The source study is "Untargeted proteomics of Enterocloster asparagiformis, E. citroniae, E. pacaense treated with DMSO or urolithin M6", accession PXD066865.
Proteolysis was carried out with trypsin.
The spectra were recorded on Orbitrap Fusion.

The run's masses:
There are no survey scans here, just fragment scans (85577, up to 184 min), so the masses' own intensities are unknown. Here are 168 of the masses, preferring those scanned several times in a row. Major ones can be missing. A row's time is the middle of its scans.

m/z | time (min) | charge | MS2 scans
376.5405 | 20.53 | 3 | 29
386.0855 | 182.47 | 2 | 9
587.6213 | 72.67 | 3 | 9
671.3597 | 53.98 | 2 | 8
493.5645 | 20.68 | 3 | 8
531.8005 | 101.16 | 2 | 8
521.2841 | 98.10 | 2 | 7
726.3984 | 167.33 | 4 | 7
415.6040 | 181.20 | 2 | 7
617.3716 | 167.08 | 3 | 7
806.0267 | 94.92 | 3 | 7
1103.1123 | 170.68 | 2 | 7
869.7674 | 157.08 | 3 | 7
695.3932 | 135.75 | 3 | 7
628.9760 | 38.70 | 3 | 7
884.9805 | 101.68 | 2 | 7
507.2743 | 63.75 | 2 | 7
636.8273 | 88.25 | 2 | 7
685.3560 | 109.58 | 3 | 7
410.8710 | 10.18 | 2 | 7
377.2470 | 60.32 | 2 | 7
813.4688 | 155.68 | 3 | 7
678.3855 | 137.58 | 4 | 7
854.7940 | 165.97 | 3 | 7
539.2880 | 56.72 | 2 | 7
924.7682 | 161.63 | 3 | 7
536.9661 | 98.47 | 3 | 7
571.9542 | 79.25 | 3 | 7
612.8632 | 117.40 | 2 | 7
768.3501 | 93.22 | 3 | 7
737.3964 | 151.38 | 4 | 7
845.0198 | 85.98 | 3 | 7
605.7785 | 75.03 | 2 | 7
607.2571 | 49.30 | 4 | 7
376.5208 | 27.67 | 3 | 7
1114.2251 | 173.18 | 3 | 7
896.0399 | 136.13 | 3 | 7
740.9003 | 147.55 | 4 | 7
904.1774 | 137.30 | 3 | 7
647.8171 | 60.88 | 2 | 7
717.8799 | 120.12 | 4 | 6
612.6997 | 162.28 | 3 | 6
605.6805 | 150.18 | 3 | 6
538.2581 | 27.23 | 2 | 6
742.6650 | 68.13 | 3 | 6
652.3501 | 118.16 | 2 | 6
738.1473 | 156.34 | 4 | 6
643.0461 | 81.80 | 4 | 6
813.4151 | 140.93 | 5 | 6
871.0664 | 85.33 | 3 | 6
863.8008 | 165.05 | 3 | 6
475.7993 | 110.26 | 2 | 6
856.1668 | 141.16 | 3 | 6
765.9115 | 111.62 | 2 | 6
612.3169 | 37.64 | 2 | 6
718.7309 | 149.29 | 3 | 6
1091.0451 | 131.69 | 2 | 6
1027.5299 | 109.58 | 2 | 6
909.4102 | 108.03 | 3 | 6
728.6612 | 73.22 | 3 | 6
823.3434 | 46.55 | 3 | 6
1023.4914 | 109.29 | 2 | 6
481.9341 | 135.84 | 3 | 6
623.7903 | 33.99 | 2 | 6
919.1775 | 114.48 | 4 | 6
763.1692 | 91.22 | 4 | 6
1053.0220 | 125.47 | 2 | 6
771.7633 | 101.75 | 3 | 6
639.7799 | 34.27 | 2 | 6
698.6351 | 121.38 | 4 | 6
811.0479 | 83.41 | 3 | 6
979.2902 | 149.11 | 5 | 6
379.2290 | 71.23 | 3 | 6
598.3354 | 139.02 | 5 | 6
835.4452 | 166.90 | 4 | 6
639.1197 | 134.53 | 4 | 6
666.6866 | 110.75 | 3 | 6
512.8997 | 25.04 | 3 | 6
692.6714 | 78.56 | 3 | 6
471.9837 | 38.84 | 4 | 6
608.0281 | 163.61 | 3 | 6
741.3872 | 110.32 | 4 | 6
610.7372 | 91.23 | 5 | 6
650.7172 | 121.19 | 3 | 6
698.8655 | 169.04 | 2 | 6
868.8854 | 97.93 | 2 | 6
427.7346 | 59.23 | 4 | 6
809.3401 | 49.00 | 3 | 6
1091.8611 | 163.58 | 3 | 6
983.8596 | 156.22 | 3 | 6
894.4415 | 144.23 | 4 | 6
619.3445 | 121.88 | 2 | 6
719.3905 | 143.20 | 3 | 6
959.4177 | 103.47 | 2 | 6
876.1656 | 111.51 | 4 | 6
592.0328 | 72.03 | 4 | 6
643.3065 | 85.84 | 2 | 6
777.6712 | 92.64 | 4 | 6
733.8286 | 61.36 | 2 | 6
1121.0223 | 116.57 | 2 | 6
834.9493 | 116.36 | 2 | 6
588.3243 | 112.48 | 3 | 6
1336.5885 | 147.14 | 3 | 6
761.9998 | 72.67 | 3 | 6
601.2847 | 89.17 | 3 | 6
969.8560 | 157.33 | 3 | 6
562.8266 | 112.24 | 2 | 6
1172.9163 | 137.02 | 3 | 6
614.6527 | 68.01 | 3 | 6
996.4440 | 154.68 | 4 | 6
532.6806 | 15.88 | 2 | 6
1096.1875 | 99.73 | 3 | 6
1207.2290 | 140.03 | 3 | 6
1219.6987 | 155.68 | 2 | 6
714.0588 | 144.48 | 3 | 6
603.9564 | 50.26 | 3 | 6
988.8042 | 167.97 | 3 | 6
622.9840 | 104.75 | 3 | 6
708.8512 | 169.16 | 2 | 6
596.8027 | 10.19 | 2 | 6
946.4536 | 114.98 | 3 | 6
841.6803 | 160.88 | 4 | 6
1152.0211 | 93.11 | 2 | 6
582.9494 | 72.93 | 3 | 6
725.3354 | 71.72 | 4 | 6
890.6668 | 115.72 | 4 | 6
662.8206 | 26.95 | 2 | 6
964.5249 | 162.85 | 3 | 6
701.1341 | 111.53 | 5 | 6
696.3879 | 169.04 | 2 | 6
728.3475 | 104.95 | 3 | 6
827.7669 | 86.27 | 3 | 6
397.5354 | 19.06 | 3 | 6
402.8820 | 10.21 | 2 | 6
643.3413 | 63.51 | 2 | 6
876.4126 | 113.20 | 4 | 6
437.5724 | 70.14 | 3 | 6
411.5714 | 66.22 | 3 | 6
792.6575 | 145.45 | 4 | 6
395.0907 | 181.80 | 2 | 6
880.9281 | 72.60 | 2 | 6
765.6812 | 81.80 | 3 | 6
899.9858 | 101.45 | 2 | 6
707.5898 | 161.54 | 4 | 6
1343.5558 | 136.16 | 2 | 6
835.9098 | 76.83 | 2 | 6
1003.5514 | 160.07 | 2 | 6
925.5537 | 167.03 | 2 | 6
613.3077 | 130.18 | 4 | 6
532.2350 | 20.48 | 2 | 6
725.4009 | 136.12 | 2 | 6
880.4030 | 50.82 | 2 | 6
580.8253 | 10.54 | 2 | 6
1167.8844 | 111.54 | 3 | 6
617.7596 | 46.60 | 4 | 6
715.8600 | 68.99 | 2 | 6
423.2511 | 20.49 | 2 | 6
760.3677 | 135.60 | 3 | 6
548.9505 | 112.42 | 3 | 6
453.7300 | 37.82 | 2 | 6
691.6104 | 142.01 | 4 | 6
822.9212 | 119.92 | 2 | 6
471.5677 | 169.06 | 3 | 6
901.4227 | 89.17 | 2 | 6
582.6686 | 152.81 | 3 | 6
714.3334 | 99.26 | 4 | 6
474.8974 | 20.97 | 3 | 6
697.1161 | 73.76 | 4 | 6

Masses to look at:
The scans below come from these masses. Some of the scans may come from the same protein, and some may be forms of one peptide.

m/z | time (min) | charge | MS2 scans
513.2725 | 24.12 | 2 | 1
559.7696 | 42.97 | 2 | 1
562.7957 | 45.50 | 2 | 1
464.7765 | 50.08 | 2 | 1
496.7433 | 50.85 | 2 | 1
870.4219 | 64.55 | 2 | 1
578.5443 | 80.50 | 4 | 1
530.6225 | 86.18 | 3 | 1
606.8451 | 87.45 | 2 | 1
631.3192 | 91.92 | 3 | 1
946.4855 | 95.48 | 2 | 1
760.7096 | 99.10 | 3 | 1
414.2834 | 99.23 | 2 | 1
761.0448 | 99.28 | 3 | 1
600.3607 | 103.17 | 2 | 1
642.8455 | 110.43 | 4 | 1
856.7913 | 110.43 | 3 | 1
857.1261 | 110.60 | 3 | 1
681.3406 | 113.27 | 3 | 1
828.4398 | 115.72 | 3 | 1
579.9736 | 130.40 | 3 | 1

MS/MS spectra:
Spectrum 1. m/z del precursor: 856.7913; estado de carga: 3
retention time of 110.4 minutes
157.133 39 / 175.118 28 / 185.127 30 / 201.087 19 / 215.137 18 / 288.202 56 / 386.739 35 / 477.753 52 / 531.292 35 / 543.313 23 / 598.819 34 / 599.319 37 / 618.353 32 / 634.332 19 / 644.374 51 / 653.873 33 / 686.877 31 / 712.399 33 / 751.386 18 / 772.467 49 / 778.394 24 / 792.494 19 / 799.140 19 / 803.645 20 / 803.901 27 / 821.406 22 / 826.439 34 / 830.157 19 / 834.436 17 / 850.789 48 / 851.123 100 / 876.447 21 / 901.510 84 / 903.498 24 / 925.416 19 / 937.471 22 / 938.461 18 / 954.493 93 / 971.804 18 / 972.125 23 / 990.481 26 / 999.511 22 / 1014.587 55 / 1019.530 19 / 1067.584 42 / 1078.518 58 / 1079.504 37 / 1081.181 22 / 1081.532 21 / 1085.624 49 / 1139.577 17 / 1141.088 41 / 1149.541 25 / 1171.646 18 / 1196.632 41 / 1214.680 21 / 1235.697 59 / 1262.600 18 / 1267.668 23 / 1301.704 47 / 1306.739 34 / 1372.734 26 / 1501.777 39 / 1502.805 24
Interpretation: IREEALNQIEASEALEKLNEIR (prob. 0.99)
Assignments: [(851.12, "precursor-NH3^3"), (954.49, "b8"), (901.51, "y7"), (288.20, "y2"), (1014.59, "y8"), (477.75, "b8^2"), (644.37, "y5"), (772.47, "y6"), (1085.62, "y9"), (850.79, "precursor-H2O^3"), (1301.70, "y11"), (1067.58, "b9"), (1141.09, "b20^2"), (1196.63, "b10"), (1501.78, "y13"), (157.13, "internal AL-CO"), (599.32, "b5"), (531.29, "y4"), (386.74, "y6^2"), (598.82, "b10^2"), (826.44, "b7"), (712.40, "b6"), (686.88, "y12^2"), (185.13, "internal AL"), (175.12, "y1"), (1372.73, "y12"), (543.31, "y9^2"), (1267.67, "b11"), (937.47, "b8-NH3"), (1214.68, "y10"), (634.33, "b11^2"), (1019.53, "b18^2"), (201.09, "internal EA"), (751.39, "y13^2"), (834.44, "b15^2")]

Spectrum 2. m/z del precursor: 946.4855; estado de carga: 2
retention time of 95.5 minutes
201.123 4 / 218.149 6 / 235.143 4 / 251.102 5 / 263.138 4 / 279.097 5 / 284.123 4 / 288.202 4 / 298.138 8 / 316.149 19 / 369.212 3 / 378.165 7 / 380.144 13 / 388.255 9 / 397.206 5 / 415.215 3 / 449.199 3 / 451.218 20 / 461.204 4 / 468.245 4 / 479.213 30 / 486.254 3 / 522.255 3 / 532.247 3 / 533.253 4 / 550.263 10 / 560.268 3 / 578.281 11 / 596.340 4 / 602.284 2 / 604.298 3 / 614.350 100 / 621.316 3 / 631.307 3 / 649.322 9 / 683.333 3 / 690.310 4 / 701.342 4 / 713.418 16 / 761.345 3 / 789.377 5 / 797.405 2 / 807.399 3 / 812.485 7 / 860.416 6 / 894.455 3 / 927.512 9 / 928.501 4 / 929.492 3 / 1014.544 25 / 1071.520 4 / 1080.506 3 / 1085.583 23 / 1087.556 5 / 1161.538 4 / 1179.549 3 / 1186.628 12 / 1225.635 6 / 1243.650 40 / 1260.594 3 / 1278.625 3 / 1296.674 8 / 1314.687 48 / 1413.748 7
Interpretation: VTDYVAGTASDVVPEGIAK (prob. 0.99)
Assignments: [(614.35, "y6"), (1314.69, "y14"), (1243.65, "y13"), (479.21, "b4"), (1014.54, "y10"), (1085.58, "y11"), (451.22, "a4"), (316.15, "b3"), (713.42, "y7"), (380.14, "internal TDY"), (1186.63, "y12"), (578.28, "b5"), (927.51, "y9"), (649.32, "b6"), (388.26, "y4"), (1296.67, "y14-H2O"), (298.14, "b3-H2O"), (1413.75, "y15"), (812.49, "y8"), (378.17, "internal DYV"), (218.15, "y2"), (860.42, "b9-H2O"), (1225.64, "y13-H2O"), (279.10, "internal DY"), (789.38, "b8-H2O"), (251.10, "internal DY-CO"), (397.21, "internal PEGI"), (468.25, "internal PEGIA"), (596.34, "y6-H2O"), (461.20, "b4-H2O"), (201.12, "b2"), (263.14, "internal YV"), (1161.54, "b12-H2O"), (284.12, "internal PEG"), (235.14, "internal YV-CO"), (1179.55, "b12"), (631.31, "b6-H2O"), (560.27, "b5-H2O"), (449.20, "internal DYVA"), (1278.63, "b13")]

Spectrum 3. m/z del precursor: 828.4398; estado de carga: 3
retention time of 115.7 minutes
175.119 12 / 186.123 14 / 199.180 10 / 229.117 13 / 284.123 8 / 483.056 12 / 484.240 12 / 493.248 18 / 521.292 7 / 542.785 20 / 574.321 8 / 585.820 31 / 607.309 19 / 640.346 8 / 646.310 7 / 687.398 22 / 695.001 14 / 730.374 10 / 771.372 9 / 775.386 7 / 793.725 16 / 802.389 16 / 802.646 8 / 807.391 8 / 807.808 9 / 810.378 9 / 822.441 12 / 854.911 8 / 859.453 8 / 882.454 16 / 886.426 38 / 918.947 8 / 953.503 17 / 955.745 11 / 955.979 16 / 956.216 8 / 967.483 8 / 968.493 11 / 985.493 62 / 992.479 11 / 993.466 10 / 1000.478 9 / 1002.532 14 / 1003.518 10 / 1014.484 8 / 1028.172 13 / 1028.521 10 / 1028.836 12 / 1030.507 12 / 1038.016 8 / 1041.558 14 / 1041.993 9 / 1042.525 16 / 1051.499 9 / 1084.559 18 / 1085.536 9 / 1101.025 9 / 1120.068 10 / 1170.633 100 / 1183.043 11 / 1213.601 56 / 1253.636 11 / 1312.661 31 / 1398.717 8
Interpretation: RGVVETDEVVEVPADTVIAAVGEK via the M+1 peak (prob. 0.90)
Assignments: [(1170.63, "y12"), (985.49, "b9"), (1213.60, "b11"), (886.43, "b8"), (585.82, "y12^2"), (1312.66, "b12"), (687.40, "y7"), (542.79, "b10^2"), (607.31, "b11^2"), (1084.56, "b10"), (493.25, "b9^2"), (1002.53, "y10"), (229.12, "internal VE"), (822.44, "precursor-NH3^3"), (484.24, "b9-H2O^2"), (968.49, "b9-H2O iso1"), (284.12, "internal PAD"), (967.48, "b9-H2O"), (574.32, "y6")]

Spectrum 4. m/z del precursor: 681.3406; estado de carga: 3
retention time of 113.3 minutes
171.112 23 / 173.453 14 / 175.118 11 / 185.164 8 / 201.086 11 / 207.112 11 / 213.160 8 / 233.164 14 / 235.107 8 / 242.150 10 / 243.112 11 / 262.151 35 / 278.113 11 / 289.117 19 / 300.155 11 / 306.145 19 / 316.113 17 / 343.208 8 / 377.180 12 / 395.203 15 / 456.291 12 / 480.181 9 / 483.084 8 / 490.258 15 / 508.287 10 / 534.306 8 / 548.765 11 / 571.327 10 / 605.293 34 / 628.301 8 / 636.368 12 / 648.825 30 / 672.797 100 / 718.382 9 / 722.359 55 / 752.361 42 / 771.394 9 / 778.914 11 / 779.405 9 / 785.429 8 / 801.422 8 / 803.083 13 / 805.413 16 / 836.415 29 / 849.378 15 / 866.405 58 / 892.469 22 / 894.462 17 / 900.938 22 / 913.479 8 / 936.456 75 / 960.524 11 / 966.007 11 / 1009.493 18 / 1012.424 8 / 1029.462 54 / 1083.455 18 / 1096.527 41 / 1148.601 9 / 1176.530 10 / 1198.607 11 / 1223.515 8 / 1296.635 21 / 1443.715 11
Interpretation: AVAEDLFSLSDEEKIYGR (prob. 0.99)
Assignments: [(936.46, "y16^2"), (722.36, "y12^2"), (1096.53, "y9"), (648.83, "y11^2"), (836.42, "y14^2"), (171.11, "b2"), (900.94, "y15^2"), (1296.64, "y11"), (1009.49, "y8"), (894.46, "y7"), (316.11, "internal AED"), (395.20, "y3"), (300.16, "internal VAE"), (548.77, "y9^2"), (175.12, "y1"), (1443.72, "y12"), (508.29, "y4"), (242.15, "b3")]

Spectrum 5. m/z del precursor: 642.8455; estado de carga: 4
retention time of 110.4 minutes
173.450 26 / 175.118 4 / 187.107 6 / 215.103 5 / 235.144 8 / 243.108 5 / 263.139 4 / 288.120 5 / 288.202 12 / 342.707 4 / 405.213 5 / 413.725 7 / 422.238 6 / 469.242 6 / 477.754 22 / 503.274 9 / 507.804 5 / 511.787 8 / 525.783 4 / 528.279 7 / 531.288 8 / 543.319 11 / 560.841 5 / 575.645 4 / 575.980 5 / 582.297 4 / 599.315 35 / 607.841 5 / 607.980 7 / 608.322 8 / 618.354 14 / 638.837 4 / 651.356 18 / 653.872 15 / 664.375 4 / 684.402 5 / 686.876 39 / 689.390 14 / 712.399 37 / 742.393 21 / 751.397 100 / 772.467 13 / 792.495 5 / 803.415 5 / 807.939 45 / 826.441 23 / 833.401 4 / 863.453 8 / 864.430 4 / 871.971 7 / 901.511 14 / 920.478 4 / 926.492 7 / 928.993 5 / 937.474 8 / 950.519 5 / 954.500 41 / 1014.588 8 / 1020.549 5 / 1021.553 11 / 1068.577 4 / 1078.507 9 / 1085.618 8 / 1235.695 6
The same neutral mass as scan 1, at another charge and at about the same time. Recurring here: that scan's y2, y4, y6, y7, y8, y9^2, y12^2 and y13^2.
Interpretation: IREEALNQIEASEALEKLNEIR (prob. 0.99)
Assignments: [(751.40, "y13^2"), (807.94, "y14^2"), (954.50, "b8"), (686.88, "y12^2"), (712.40, "b6"), (599.32, "b5"), (826.44, "b7"), (477.75, "b8^2"), (742.39, "y13-H2O^2"), (651.36, "y11^2"), (901.51, "y7"), (772.47, "y6"), (288.20, "y2"), (543.32, "y9^2"), (937.47, "b8-NH3"), (1014.59, "y8"), (863.45, "y15-NH3^2"), (531.29, "y4"), (413.73, "b7^2"), (528.28, "b4"), (871.97, "y15^2"), (469.24, "b8-NH3^2"), (928.99, "y16^2"), (288.12, "internal EAS"), (243.11, "internal NQ"), (607.84, "y10^2"), (507.80, "y8^2"), (684.40, "a6"), (405.21, "b7-NH3^2"), (175.12, "y1"), (525.78, "b9-NH3^2"), (920.48, "y16-NH3^2")]

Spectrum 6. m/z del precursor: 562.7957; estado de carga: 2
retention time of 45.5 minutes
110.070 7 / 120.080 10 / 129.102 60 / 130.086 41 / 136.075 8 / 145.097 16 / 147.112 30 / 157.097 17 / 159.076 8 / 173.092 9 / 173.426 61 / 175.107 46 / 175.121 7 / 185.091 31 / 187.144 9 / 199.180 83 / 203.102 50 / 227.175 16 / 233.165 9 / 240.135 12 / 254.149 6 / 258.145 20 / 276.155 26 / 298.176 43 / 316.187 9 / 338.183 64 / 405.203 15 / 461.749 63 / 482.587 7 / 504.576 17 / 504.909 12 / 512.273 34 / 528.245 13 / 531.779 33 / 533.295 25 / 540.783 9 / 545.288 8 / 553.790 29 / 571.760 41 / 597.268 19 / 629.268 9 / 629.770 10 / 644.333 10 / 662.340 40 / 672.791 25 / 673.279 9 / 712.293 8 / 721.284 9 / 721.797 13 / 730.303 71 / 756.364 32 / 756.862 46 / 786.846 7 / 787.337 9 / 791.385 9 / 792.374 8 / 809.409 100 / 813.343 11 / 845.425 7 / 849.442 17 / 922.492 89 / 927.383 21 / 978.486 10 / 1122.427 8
Interpretation: TTLFEKEEK (prob. 0.99)
Assignments: [(809.41, "y6"), (922.49, "y7"), (461.75, "y7^2"), (129.10, "y1-H2O"), (203.10, "b2"), (175.11, "a2"), (298.18, "b3-H2O"), (130.09, "y1-NH3"), (662.34, "y5"), (512.27, "y8^2"), (185.09, "b2-H2O"), (147.11, "y1"), (553.79, "precursor-H2O^2"), (276.16, "y2"), (533.30, "y4"), (258.15, "y2-H2O"), (849.44, "b7"), (405.20, "y3"), (644.33, "y5-H2O"), (120.08, "Imm-F"), (978.49, "b8"), (791.39, "y6-H2O"), (316.19, "b3"), (792.37, "y6-NH3")]

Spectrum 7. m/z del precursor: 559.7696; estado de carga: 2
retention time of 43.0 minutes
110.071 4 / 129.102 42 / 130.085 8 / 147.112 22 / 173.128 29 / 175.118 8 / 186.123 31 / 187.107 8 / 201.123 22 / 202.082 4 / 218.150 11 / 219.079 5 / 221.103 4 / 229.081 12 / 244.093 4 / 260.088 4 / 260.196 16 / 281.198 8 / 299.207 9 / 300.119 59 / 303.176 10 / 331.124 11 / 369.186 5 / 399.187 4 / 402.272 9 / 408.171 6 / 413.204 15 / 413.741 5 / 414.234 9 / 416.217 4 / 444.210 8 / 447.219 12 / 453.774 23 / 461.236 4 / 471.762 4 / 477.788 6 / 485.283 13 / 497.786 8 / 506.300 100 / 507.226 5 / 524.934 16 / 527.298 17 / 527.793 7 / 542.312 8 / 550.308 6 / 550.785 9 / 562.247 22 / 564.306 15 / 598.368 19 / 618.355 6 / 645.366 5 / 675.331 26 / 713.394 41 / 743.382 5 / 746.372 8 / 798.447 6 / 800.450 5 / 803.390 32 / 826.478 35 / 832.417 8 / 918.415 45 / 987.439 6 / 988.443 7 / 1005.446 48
Interpretation: ISDGAIDNDAK (prob. 0.99)
Assignments: [(1005.45, "y10"), (918.42, "y9"), (129.10, "y1-H2O"), (803.39, "y8"), (173.13, "a2"), (675.33, "y6"), (201.12, "b2"), (562.25, "y5"), (147.11, "y1"), (447.22, "y4"), (218.15, "y2"), (331.12, "internal SDGA"), (746.37, "y7"), (130.09, "y1-NH3"), (444.21, "b5"), (988.44, "y10-H2O iso1"), (987.44, "y10-H2O"), (260.09, "internal SDG"), (244.09, "internal DGA")]

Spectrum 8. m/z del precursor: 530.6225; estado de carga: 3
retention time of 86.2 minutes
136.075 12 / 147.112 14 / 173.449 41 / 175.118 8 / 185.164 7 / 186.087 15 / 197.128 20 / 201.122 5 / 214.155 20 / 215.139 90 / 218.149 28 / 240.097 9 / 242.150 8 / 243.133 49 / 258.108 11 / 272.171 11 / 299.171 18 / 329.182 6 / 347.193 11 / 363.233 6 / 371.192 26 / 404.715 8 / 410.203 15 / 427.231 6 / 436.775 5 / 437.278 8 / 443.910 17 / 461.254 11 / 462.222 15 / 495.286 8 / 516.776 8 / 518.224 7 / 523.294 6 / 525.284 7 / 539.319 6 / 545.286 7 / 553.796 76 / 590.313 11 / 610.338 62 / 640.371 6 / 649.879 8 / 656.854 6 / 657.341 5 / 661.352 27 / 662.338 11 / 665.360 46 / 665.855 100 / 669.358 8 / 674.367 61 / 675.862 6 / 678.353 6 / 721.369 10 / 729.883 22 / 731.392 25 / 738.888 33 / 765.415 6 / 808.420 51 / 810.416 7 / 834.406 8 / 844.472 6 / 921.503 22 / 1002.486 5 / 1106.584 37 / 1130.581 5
Interpretation: LEQIGQIFAKDEAK (prob. 0.99)
Assignments: [(665.86, "y12-NH3^2"), (215.14, "a2"), (553.80, "y10^2"), (610.34, "y11^2"), (674.37, "y12^2"), (808.42, "y7"), (243.13, "b2"), (665.36, "y12-H2O^2"), (1106.58, "y10"), (738.89, "y13^2"), (218.15, "y2"), (661.35, "y6"), (371.19, "b3"), (729.88, "y13-H2O^2"), (921.50, "y8"), (214.16, "internal QI-CO"), (299.17, "internal QIG"), (186.09, "internal GQ"), (462.22, "y4"), (147.11, "y1"), (590.31, "y5"), (347.19, "y3"), (258.11, "internal EQ"), (461.25, "y8^2"), (240.10, "internal EQ-H2O"), (404.72, "y7^2"), (242.15, "internal QI"), (516.78, "y9-NH3^2"), (669.36, "b6"), (545.29, "y10-NH3^2"), (525.28, "y9^2"), (523.29, "b5-H2O"), (678.35, "b12-NH3^2"), (427.23, "internal QIGQ"), (765.42, "b7-NH3"), (329.18, "y3-H2O"), (201.12, "y2-NH3")]

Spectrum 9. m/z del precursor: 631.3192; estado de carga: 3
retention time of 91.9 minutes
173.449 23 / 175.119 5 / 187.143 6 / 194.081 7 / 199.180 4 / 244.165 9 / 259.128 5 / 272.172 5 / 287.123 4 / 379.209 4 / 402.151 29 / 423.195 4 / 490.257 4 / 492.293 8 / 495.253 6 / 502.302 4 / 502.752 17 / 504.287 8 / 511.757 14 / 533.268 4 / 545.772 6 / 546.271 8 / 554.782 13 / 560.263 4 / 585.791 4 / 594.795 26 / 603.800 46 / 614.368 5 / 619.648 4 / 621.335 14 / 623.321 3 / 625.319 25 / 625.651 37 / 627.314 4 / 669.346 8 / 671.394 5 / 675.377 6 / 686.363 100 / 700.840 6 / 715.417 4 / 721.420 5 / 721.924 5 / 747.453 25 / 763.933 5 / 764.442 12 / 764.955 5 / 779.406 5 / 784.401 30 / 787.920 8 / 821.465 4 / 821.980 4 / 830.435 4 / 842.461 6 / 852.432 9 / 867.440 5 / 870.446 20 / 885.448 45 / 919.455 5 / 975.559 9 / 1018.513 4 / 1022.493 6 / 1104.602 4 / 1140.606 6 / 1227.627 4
Interpretation: RPFVADPSHTYEIFGR (prob. 0.99)
Assignments: [(686.36, "b6"), (603.80, "y10^2"), (885.45, "y7"), (625.65, "precursor-NH3^3"), (784.40, "y6"), (594.80, "y10-H2O^2"), (625.32, "precursor-H2O^3"), (870.45, "b8"), (502.75, "y8-H2O^2"), (621.34, "y5"), (511.76, "y8^2"), (554.78, "b10^2"), (852.43, "b8-H2O"), (492.29, "y4"), (546.27, "b10-NH3^2"), (700.84, "b12^2"), (495.25, "b9-H2O^2"), (545.77, "b10-H2O^2"), (175.12, "y1"), (867.44, "y7-H2O"), (379.21, "y3"), (627.31, "b11-H2O^2")]

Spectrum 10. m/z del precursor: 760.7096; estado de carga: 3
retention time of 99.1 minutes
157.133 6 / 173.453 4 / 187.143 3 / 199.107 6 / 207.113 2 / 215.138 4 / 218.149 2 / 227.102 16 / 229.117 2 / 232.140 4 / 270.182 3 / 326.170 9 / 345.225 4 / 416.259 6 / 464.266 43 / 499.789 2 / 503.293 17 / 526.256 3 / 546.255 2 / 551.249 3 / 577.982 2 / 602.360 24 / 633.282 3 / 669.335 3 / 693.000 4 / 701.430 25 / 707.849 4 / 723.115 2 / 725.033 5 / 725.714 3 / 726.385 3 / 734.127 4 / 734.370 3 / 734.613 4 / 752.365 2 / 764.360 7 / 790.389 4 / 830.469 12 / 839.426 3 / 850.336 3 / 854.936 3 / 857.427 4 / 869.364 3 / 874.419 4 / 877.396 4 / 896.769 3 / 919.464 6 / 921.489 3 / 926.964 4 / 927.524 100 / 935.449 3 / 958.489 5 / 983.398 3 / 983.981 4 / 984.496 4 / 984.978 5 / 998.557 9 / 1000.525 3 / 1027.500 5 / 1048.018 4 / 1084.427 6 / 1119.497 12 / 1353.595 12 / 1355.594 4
Interpretation: GVITDKNETC[+58.0055]YAPEVVSAIGR (prob. 0.90)
Assignments: [(927.52, "y9"), (464.27, "y9^2"), (701.43, "y7"), (602.36, "y6"), (503.29, "y5"), (227.10, "internal PE"), (1119.50, "b10"), (1353.60, "b12"), (830.47, "y8"), (326.17, "internal PEV"), (998.56, "y10"), (199.11, "internal PE-CO"), (416.26, "y4"), (958.49, "b9"), (857.43, "b8"), (345.23, "y3"), (232.14, "y2"), (215.14, "internal IT"), (551.25, "b10-H2O^2"), (270.18, "b3"), (839.43, "b8-H2O"), (187.14, "internal IT-CO"), (499.79, "y10^2"), (229.12, "internal EV")]

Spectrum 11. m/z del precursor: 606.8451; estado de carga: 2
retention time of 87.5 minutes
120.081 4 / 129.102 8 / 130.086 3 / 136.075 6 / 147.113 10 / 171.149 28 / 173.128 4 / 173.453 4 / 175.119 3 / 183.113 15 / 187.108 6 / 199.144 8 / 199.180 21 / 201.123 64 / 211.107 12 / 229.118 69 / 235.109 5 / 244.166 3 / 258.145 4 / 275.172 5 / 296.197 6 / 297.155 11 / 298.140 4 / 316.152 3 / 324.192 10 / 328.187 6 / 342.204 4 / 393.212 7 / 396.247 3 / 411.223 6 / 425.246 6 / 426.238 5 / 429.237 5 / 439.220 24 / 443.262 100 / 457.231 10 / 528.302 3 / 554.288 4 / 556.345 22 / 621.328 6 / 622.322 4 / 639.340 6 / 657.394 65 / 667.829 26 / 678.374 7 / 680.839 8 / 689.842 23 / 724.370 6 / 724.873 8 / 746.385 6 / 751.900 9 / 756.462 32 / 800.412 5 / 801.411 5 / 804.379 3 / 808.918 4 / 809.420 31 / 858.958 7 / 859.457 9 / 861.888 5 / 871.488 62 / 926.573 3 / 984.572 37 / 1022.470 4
Interpretation: EVIDVTLPAQK (prob. 0.99)
Assignments: [(443.26, "y4"), (229.12, "b2"), (657.39, "y6"), (201.12, "a2"), (871.49, "y8"), (984.57, "y9"), (756.46, "y7"), (439.22, "b4-H2O"), (556.35, "y5"), (211.11, "b2-H2O"), (297.16, "internal PAQ"), (457.23, "b4"), (147.11, "y1"), (324.19, "b3-H2O"), (129.10, "y1-H2O"), (328.19, "internal VID"), (639.34, "b6-H2O"), (275.17, "y2"), (426.24, "y4-NH3"), (429.24, "a4"), (298.14, "internal DVT-H2O"), (342.20, "b3"), (258.15, "y2-NH3"), (130.09, "y1-NH3"), (316.15, "internal DVT")]

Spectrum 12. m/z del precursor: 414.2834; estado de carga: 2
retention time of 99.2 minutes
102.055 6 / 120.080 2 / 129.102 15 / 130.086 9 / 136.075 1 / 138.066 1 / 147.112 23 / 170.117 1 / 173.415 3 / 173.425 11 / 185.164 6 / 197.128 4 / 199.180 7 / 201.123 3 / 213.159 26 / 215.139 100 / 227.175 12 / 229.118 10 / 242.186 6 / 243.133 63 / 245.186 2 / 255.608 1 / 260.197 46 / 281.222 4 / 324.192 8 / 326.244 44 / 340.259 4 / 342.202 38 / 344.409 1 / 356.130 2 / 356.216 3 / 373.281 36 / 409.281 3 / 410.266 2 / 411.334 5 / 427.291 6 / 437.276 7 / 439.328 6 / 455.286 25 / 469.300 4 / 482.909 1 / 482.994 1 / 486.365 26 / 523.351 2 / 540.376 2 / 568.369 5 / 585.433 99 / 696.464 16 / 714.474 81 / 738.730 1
Interpretation: LEVILLK (prob. 0.80); else IEVLLLK (prob. 0.15)
Leucine and isoleucine cannot be told apart here.
Assignments for the leading candidate: [(215.14, "a2"), (585.43, "y5"), (714.47, "y6"), (243.13, "b2"), (260.20, "y2"), (326.24, "internal VIL"), (342.20, "b3"), (373.28, "y3"), (213.16, "internal VI"), (486.37, "y4"), (455.29, "b4"), (147.11, "y1"), (696.46, "y6-H2O"), (129.10, "y1-H2O"), (227.18, "internal IL"), (229.12, "internal EV"), (130.09, "y1-NH3"), (324.19, "b3-H2O"), (199.18, "internal IL-CO"), (437.28, "b4-H2O"), (242.19, "y2-H2O"), (185.16, "internal VI-CO"), (102.06, "Imm-E"), (439.33, "internal VILL"), (427.29, "a4"), (568.37, "b5"), (340.26, "internal ILL"), (201.12, "internal EV-CO"), (540.38, "a5")]

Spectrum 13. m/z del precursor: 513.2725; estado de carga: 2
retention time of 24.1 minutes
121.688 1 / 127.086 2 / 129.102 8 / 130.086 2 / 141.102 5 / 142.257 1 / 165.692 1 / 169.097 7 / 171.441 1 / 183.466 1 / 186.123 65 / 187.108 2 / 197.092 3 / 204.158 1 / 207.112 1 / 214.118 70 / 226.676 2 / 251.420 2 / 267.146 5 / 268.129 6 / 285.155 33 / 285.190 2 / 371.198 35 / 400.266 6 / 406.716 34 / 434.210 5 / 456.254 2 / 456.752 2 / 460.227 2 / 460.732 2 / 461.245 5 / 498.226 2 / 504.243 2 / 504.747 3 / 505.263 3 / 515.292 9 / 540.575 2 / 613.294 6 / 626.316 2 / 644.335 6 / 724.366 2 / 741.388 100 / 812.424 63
Interpretation: NVAPEDRPK (prob. 0.99)
Assignments: [(741.39, "y6"), (214.12, "b2"), (186.12, "a2"), (812.42, "y7"), (371.20, "y6^2"), (406.72, "y7^2"), (285.16, "b3"), (515.29, "y4"), (129.10, "y1-H2O"), (169.10, "internal AP"), (644.34, "y5"), (268.13, "b3-NH3"), (400.27, "y3"), (141.10, "internal AP-CO"), (267.15, "b3-H2O"), (197.09, "b2-NH3"), (498.23, "internal PEDR"), (456.75, "y8^2 iso1"), (456.25, "y8^2"), (724.37, "y6-NH3"), (130.09, "y1-NH3")]

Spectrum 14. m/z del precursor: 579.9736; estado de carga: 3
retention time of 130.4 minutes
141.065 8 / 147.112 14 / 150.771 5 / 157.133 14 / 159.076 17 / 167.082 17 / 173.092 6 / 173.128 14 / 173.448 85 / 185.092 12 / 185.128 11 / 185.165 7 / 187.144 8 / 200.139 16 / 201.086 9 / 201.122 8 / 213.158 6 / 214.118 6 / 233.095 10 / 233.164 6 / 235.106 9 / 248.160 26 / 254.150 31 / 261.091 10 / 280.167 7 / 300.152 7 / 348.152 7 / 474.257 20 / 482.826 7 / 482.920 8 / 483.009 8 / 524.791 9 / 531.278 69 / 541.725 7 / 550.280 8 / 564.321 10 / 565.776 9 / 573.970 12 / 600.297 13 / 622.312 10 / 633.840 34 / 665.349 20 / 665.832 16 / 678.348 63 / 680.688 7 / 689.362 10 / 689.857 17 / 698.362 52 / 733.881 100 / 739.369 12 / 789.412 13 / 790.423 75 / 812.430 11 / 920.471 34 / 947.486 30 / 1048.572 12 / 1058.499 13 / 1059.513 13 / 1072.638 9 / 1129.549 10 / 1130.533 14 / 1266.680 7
Interpretation: GTLAEFAKELFGPETK (prob. 0.99)
Assignments: [(733.88, "y13^2"), (790.42, "y14^2"), (531.28, "y5"), (678.35, "y6"), (698.36, "y12^2"), (920.47, "y8"), (633.84, "y11^2"), (254.15, "b3-H2O"), (947.49, "b9"), (248.16, "y2"), (474.26, "y4"), (159.08, "b2"), (689.86, "y12-NH3^2"), (200.14, "internal AK"), (147.11, "y1"), (157.13, "internal LA-CO"), (1048.57, "y9"), (573.97, "precursor-H2O^3"), (185.13, "internal LA"), (689.36, "y12-H2O^2"), (201.09, "internal AE"), (524.79, "y9^2"), (141.07, "b2-H2O"), (1266.68, "y11"), (173.09, "internal AE-CO")]

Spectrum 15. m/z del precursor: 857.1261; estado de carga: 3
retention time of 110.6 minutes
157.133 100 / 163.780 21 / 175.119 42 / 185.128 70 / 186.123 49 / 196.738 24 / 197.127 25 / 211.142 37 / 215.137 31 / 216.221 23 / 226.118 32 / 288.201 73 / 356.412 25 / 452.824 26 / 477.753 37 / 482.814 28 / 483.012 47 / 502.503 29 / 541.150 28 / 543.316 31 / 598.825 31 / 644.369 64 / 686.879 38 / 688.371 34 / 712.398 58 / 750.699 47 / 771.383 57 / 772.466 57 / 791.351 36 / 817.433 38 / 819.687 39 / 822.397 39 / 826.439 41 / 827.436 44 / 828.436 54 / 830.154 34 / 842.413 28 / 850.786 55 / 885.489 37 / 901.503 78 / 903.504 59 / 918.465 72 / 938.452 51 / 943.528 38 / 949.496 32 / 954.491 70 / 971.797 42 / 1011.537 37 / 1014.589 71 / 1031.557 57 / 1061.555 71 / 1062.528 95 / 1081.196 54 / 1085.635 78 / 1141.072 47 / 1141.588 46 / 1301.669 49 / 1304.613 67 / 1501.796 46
Interpretation: IREEALNQIEASEALEKLNEIR via the M+1 peak (prob. 0.99)
Assignments: [(1085.64, "y9"), (901.50, "y7"), (288.20, "y2"), (1014.59, "y8"), (954.49, "b8"), (644.37, "y5"), (712.40, "b6"), (772.47, "y6"), (850.79, "precursor-H2O^3"), (1141.07, "b20^2"), (1501.80, "y13"), (1141.59, "y20-NH3^2"), (827.44, "b7 iso1"), (175.12, "y1"), (826.44, "b7"), (686.88, "y12^2"), (477.75, "b8^2"), (598.83, "b10^2"), (543.32, "y9^2")]

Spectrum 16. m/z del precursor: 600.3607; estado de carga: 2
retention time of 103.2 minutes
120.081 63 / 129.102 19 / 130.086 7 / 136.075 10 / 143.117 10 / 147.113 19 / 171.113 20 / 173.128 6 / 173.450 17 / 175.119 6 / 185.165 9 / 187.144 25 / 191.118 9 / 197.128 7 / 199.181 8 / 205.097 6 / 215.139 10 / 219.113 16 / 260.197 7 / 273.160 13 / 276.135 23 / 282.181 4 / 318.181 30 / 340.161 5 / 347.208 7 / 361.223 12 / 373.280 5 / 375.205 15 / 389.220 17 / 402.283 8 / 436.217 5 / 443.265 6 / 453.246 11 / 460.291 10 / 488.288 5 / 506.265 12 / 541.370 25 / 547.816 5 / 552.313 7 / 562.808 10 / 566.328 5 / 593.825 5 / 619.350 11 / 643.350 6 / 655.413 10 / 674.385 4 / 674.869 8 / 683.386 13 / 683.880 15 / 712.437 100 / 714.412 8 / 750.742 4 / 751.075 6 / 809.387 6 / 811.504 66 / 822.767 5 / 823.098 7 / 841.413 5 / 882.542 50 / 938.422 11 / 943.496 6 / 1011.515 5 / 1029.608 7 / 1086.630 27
Interpretation: IGFAVGNPALIK (prob. 0.99)
Assignments: [(712.44, "y7"), (811.50, "y8"), (120.08, "Imm-F"), (882.54, "y9"), (318.18, "b3"), (1086.63, "y11"), (541.37, "y5"), (276.14, "internal GFA"), (171.11, "b2"), (147.11, "y1"), (129.10, "y1-H2O"), (389.22, "b4"), (219.11, "internal FA"), (375.21, "internal GFAV"), (361.22, "a4"), (143.12, "a2"), (655.41, "y6"), (460.29, "a5"), (191.12, "internal FA-CO"), (130.09, "y1-NH3"), (260.20, "y2"), (1029.61, "y10"), (205.10, "internal GF"), (340.16, "internal GNPA"), (488.29, "b5"), (373.28, "y3"), (282.18, "internal PAL")]

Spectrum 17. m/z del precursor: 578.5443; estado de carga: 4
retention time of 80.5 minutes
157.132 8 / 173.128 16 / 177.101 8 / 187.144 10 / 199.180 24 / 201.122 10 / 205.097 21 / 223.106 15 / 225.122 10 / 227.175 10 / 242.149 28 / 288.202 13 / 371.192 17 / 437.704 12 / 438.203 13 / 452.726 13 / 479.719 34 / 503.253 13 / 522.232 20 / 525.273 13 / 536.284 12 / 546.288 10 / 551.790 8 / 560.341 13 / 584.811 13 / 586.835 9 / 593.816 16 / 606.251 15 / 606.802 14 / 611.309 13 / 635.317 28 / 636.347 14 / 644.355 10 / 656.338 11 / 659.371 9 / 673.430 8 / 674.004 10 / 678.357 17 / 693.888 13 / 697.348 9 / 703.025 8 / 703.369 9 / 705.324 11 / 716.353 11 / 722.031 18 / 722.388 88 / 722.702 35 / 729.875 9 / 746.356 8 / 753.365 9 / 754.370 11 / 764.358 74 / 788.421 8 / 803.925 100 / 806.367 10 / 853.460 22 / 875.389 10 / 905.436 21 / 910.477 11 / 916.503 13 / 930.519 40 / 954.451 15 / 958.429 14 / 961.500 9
Interpretation: FGADTNVYGVDKQKEIEEIR (prob. 0.99)
Assignments: [(803.93, "y13^2"), (722.39, "y12^2"), (853.46, "y14^2"), (205.10, "b2"), (722.03, "y19^3"), (606.25, "b6"), (288.20, "y2"), (916.50, "y7"), (693.89, "y11^2"), (536.28, "y13^3"), (705.32, "b7"), (910.48, "y15^2"), (644.36, "y10^2"), (546.29, "y4"), (659.37, "y5"), (586.84, "y9^2"), (753.37, "b14-H2O^2"), (703.03, "y18^3"), (177.10, "a2"), (788.42, "y6")]

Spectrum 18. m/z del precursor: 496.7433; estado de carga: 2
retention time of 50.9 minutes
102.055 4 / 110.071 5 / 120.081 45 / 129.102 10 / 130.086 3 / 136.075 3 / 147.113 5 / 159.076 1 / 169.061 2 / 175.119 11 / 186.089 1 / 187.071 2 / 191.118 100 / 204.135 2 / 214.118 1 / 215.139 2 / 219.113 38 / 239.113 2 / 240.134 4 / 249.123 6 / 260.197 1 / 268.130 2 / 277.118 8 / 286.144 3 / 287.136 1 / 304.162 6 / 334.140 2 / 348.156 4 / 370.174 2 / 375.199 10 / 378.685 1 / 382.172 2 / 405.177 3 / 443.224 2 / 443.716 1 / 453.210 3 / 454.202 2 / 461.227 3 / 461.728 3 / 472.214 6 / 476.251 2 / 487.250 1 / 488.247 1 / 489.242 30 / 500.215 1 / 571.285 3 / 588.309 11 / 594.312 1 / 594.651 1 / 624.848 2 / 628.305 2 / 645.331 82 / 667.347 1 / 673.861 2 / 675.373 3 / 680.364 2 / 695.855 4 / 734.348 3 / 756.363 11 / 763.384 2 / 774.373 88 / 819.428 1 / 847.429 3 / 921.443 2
Interpretation: AFEGVNAER (prob. 0.99)
Assignments: [(191.12, "a2"), (774.37, "y7"), (645.33, "y6"), (120.08, "Imm-F"), (219.11, "b2"), (489.24, "y4"), (756.36, "y7-H2O"), (175.12, "y1"), (588.31, "y5"), (375.20, "y3"), (277.12, "internal FE"), (249.12, "internal FE-CO"), (304.16, "y2"), (472.21, "y4-NH3"), (348.16, "b3"), (102.06, "Imm-E"), (571.29, "y5-NH3"), (461.23, "y8^2"), (286.14, "y5-NH3^2"), (405.18, "b4"), (187.07, "internal EG"), (628.31, "y6-NH3"), (334.14, "internal FEG"), (921.44, "y8"), (169.06, "internal EG-H2O"), (159.08, "internal EG-CO"), (287.14, "y2-NH3"), (186.09, "internal NA"), (378.69, "y7-H2O^2"), (214.12, "internal VN")]

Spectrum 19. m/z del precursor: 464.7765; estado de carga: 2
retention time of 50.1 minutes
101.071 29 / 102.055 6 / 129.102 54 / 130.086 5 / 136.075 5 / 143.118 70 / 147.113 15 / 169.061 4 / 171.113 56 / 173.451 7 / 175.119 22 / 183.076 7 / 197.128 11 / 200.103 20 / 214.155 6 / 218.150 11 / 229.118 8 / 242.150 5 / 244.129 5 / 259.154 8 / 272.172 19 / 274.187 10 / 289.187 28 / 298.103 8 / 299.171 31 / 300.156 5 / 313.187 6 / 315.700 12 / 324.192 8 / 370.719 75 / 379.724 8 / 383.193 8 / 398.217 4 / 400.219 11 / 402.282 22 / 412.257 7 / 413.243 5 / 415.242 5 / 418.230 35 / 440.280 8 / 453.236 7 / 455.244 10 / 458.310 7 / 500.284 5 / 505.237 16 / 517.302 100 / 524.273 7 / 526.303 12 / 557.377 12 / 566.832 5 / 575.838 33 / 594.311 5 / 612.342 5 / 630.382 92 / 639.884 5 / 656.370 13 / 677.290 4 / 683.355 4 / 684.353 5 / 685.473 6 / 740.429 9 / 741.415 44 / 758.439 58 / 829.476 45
Interpretation: VAQLVEAAK (prob. 0.99)
Assignments: [(517.30, "y5"), (630.38, "y6"), (370.72, "y7-H2O^2"), (143.12, "a2"), (758.44, "y7"), (171.11, "b2"), (129.10, "y1-H2O"), (829.48, "y8"), (741.42, "y7-NH3"), (418.23, "y4"), (299.17, "b3"), (101.07, "Imm-Q"), (289.19, "y3"), (200.10, "internal AQ"), (147.11, "y1"), (218.15, "y2"), (400.22, "y4-H2O"), (740.43, "y7-H2O"), (229.12, "internal VE"), (259.15, "y5^2"), (379.72, "y7^2"), (412.26, "b4"), (214.16, "internal QL-CO"), (313.19, "internal AQL"), (102.06, "Imm-E"), (242.15, "internal QL"), (300.16, "internal VEA"), (130.09, "y1-NH3"), (415.24, "y8^2")]

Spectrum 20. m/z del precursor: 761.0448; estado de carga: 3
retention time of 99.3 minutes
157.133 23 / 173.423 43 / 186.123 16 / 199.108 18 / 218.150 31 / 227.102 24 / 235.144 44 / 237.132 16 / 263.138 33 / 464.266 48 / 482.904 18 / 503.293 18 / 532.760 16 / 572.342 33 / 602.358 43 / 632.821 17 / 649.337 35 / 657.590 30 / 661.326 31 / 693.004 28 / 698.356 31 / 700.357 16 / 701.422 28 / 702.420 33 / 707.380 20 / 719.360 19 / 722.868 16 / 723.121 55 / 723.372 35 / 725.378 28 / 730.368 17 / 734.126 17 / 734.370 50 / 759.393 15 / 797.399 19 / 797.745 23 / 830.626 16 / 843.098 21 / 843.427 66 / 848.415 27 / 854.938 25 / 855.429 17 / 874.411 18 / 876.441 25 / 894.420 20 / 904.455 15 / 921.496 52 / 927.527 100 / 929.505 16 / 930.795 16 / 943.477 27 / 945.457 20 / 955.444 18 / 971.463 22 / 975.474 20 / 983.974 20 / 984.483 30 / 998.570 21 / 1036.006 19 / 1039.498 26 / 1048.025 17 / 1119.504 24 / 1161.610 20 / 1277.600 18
Interpretation: GVITDKNETC[+58.0055]YAPEVVSAIGR via the M+1 peak (prob. 0.90)
Assignments: [(927.53, "y9"), (464.27, "y9^2"), (602.36, "y6"), (702.42, "y7 iso1"), (701.42, "y7"), (1119.50, "b10"), (998.57, "y10"), (1161.61, "y11"), (503.29, "y5"), (955.44, "y17^2")]

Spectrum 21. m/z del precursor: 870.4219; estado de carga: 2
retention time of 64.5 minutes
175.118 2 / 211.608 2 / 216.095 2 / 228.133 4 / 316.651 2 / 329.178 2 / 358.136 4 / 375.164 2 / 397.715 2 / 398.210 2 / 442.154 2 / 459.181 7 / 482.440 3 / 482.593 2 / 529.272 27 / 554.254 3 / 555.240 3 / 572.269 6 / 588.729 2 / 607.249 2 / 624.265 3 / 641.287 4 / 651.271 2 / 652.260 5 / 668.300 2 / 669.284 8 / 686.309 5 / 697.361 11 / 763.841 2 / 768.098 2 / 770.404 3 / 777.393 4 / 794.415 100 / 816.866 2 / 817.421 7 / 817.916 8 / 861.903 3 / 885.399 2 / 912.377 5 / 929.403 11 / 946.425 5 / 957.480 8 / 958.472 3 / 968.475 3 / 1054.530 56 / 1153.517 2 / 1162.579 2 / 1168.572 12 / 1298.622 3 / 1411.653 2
Interpretation: LNTNENPYPPAPGAER (prob. 0.99)
Assignments: [(794.42, "y8"), (1054.53, "y10"), (529.27, "y5"), (1168.57, "y11"), (929.40, "b8-NH3"), (697.36, "y7"), (669.28, "b6-NH3"), (957.48, "y9"), (459.18, "internal NTNE"), (572.27, "b5"), (686.31, "b6"), (946.43, "b8"), (228.13, "b2"), (358.14, "internal NEN"), (777.39, "y8-NH3"), (861.90, "precursor-NH3^2"), (555.24, "b5-NH3"), (554.25, "b5-H2O"), (668.30, "b6-H2O"), (175.12, "y1"), (397.72, "y8^2"), (1411.65, "y13"), (375.16, "internal NPY"), (329.18, "b3")]

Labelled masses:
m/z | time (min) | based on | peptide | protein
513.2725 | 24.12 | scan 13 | NVAPEDRPK | pheS
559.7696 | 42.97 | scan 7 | ISDGAIDNDAK | Putative selenate reductase, YgfK subunit (C0D1U0)
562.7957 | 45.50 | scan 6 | TTLFEKEEK | Putative selenate reductase, YgfK subunit (C0D1U0)
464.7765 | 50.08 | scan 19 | VAQLVEAAK | Putative selenate reductase, YgfK subunit (C0D1U0)
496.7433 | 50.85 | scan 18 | AFEGVNAER | Putative selenate reductase, YgfK subunit (C0D1U0)
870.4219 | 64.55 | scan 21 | LNTNENPYPPAPGAER | hisC
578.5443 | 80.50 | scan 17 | FGADTNVYGVDKQKEIEEIR | Pyridine nucleotide-disulfide oxidoreductase (C0CUX8)
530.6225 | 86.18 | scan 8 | LEQIGQIFAKDEAK | Putative selenate reductase, YgfK subunit (C0D1U0)
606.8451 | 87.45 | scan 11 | EVIDVTLPAQK | pheS
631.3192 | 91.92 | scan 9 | RPFVADPSHTYEIFGR | Putative selenate reductase, YgfK subunit (C0D1U0)
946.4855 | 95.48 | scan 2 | VTDYVAGTASDVVPEGIAK | Putative selenate reductase, YgfK subunit (C0D1U0)
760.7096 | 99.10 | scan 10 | GVITDKNETC[+58.0055]YAPEVVSAIGR | Pyridine nucleotide-disulfide oxidoreductase (C0CUX8)
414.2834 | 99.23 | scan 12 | LEVILLK (I or L uncertain) | Putative selenate reductase, YgfK subunit (C0D1U0)
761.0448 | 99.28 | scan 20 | GVITDKNETC[+58.0055]YAPEVVSAIGR via the M+1 peak | Pyridine nucleotide-disulfide oxidoreductase (C0CUX8)
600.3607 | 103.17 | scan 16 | IGFAVGNPALIK | hisC
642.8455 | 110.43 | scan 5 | IREEALNQIEASEALEKLNEIR | pheS
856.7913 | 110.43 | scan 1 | IREEALNQIEASEALEKLNEIR | pheS
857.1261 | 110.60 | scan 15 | IREEALNQIEASEALEKLNEIR via the M+1 peak | pheS
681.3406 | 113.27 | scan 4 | AVAEDLFSLSDEEKIYGR | Putative selenate reductase, YgfK subunit (C0D1U0)
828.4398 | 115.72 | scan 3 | RGVVETDEVVEVPADTVIAAVGEK via the M+1 peak | Putative selenate reductase, YgfK subunit (C0D1U0)
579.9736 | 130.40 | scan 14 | GTLAEFAKELFGPETK | pheS

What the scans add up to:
- Scans 1, 5, 11, 13, 14 and 15: 4 peptides of Phenylalanine--tRNA ligase alpha subunit (pheS, C0D4Q8, [Clostridium] asparagiforme). These scans cover residues 8-29, 48-56, 91-101 and 227-242 of its 339 residues.
- Scans 2, 3, 4, 6, 7, 8, 9, 12, 18 and 19: 10 peptides of Putative selenate reductase, YgfK subunit (CLOSTASPAR_03229, C0D1U0, [Clostridium] asparagiforme). These scans cover residues 31-46, 385-416, 473-479, 562-570, 584-594, 747-770, 834-851 and 963-981 of its 994 residues.
- Scans 10, 17 and 20: 2 peptides of Pyridine nucleotide-disulfide oxidoreductase (CLOSTASPAR_00779, C0CUX8, [Clostridium] asparagiforme). These scans cover residues 112-131 and 190-210 of its 469 residues.
- Scans 16 and 21: 2 peptides of Histidinol-phosphate aminotransferase (hisC, A0ABV2FRD4, Enterocloster citroniae). These scans cover residues 28-43 and 218-229 of its 353 residues.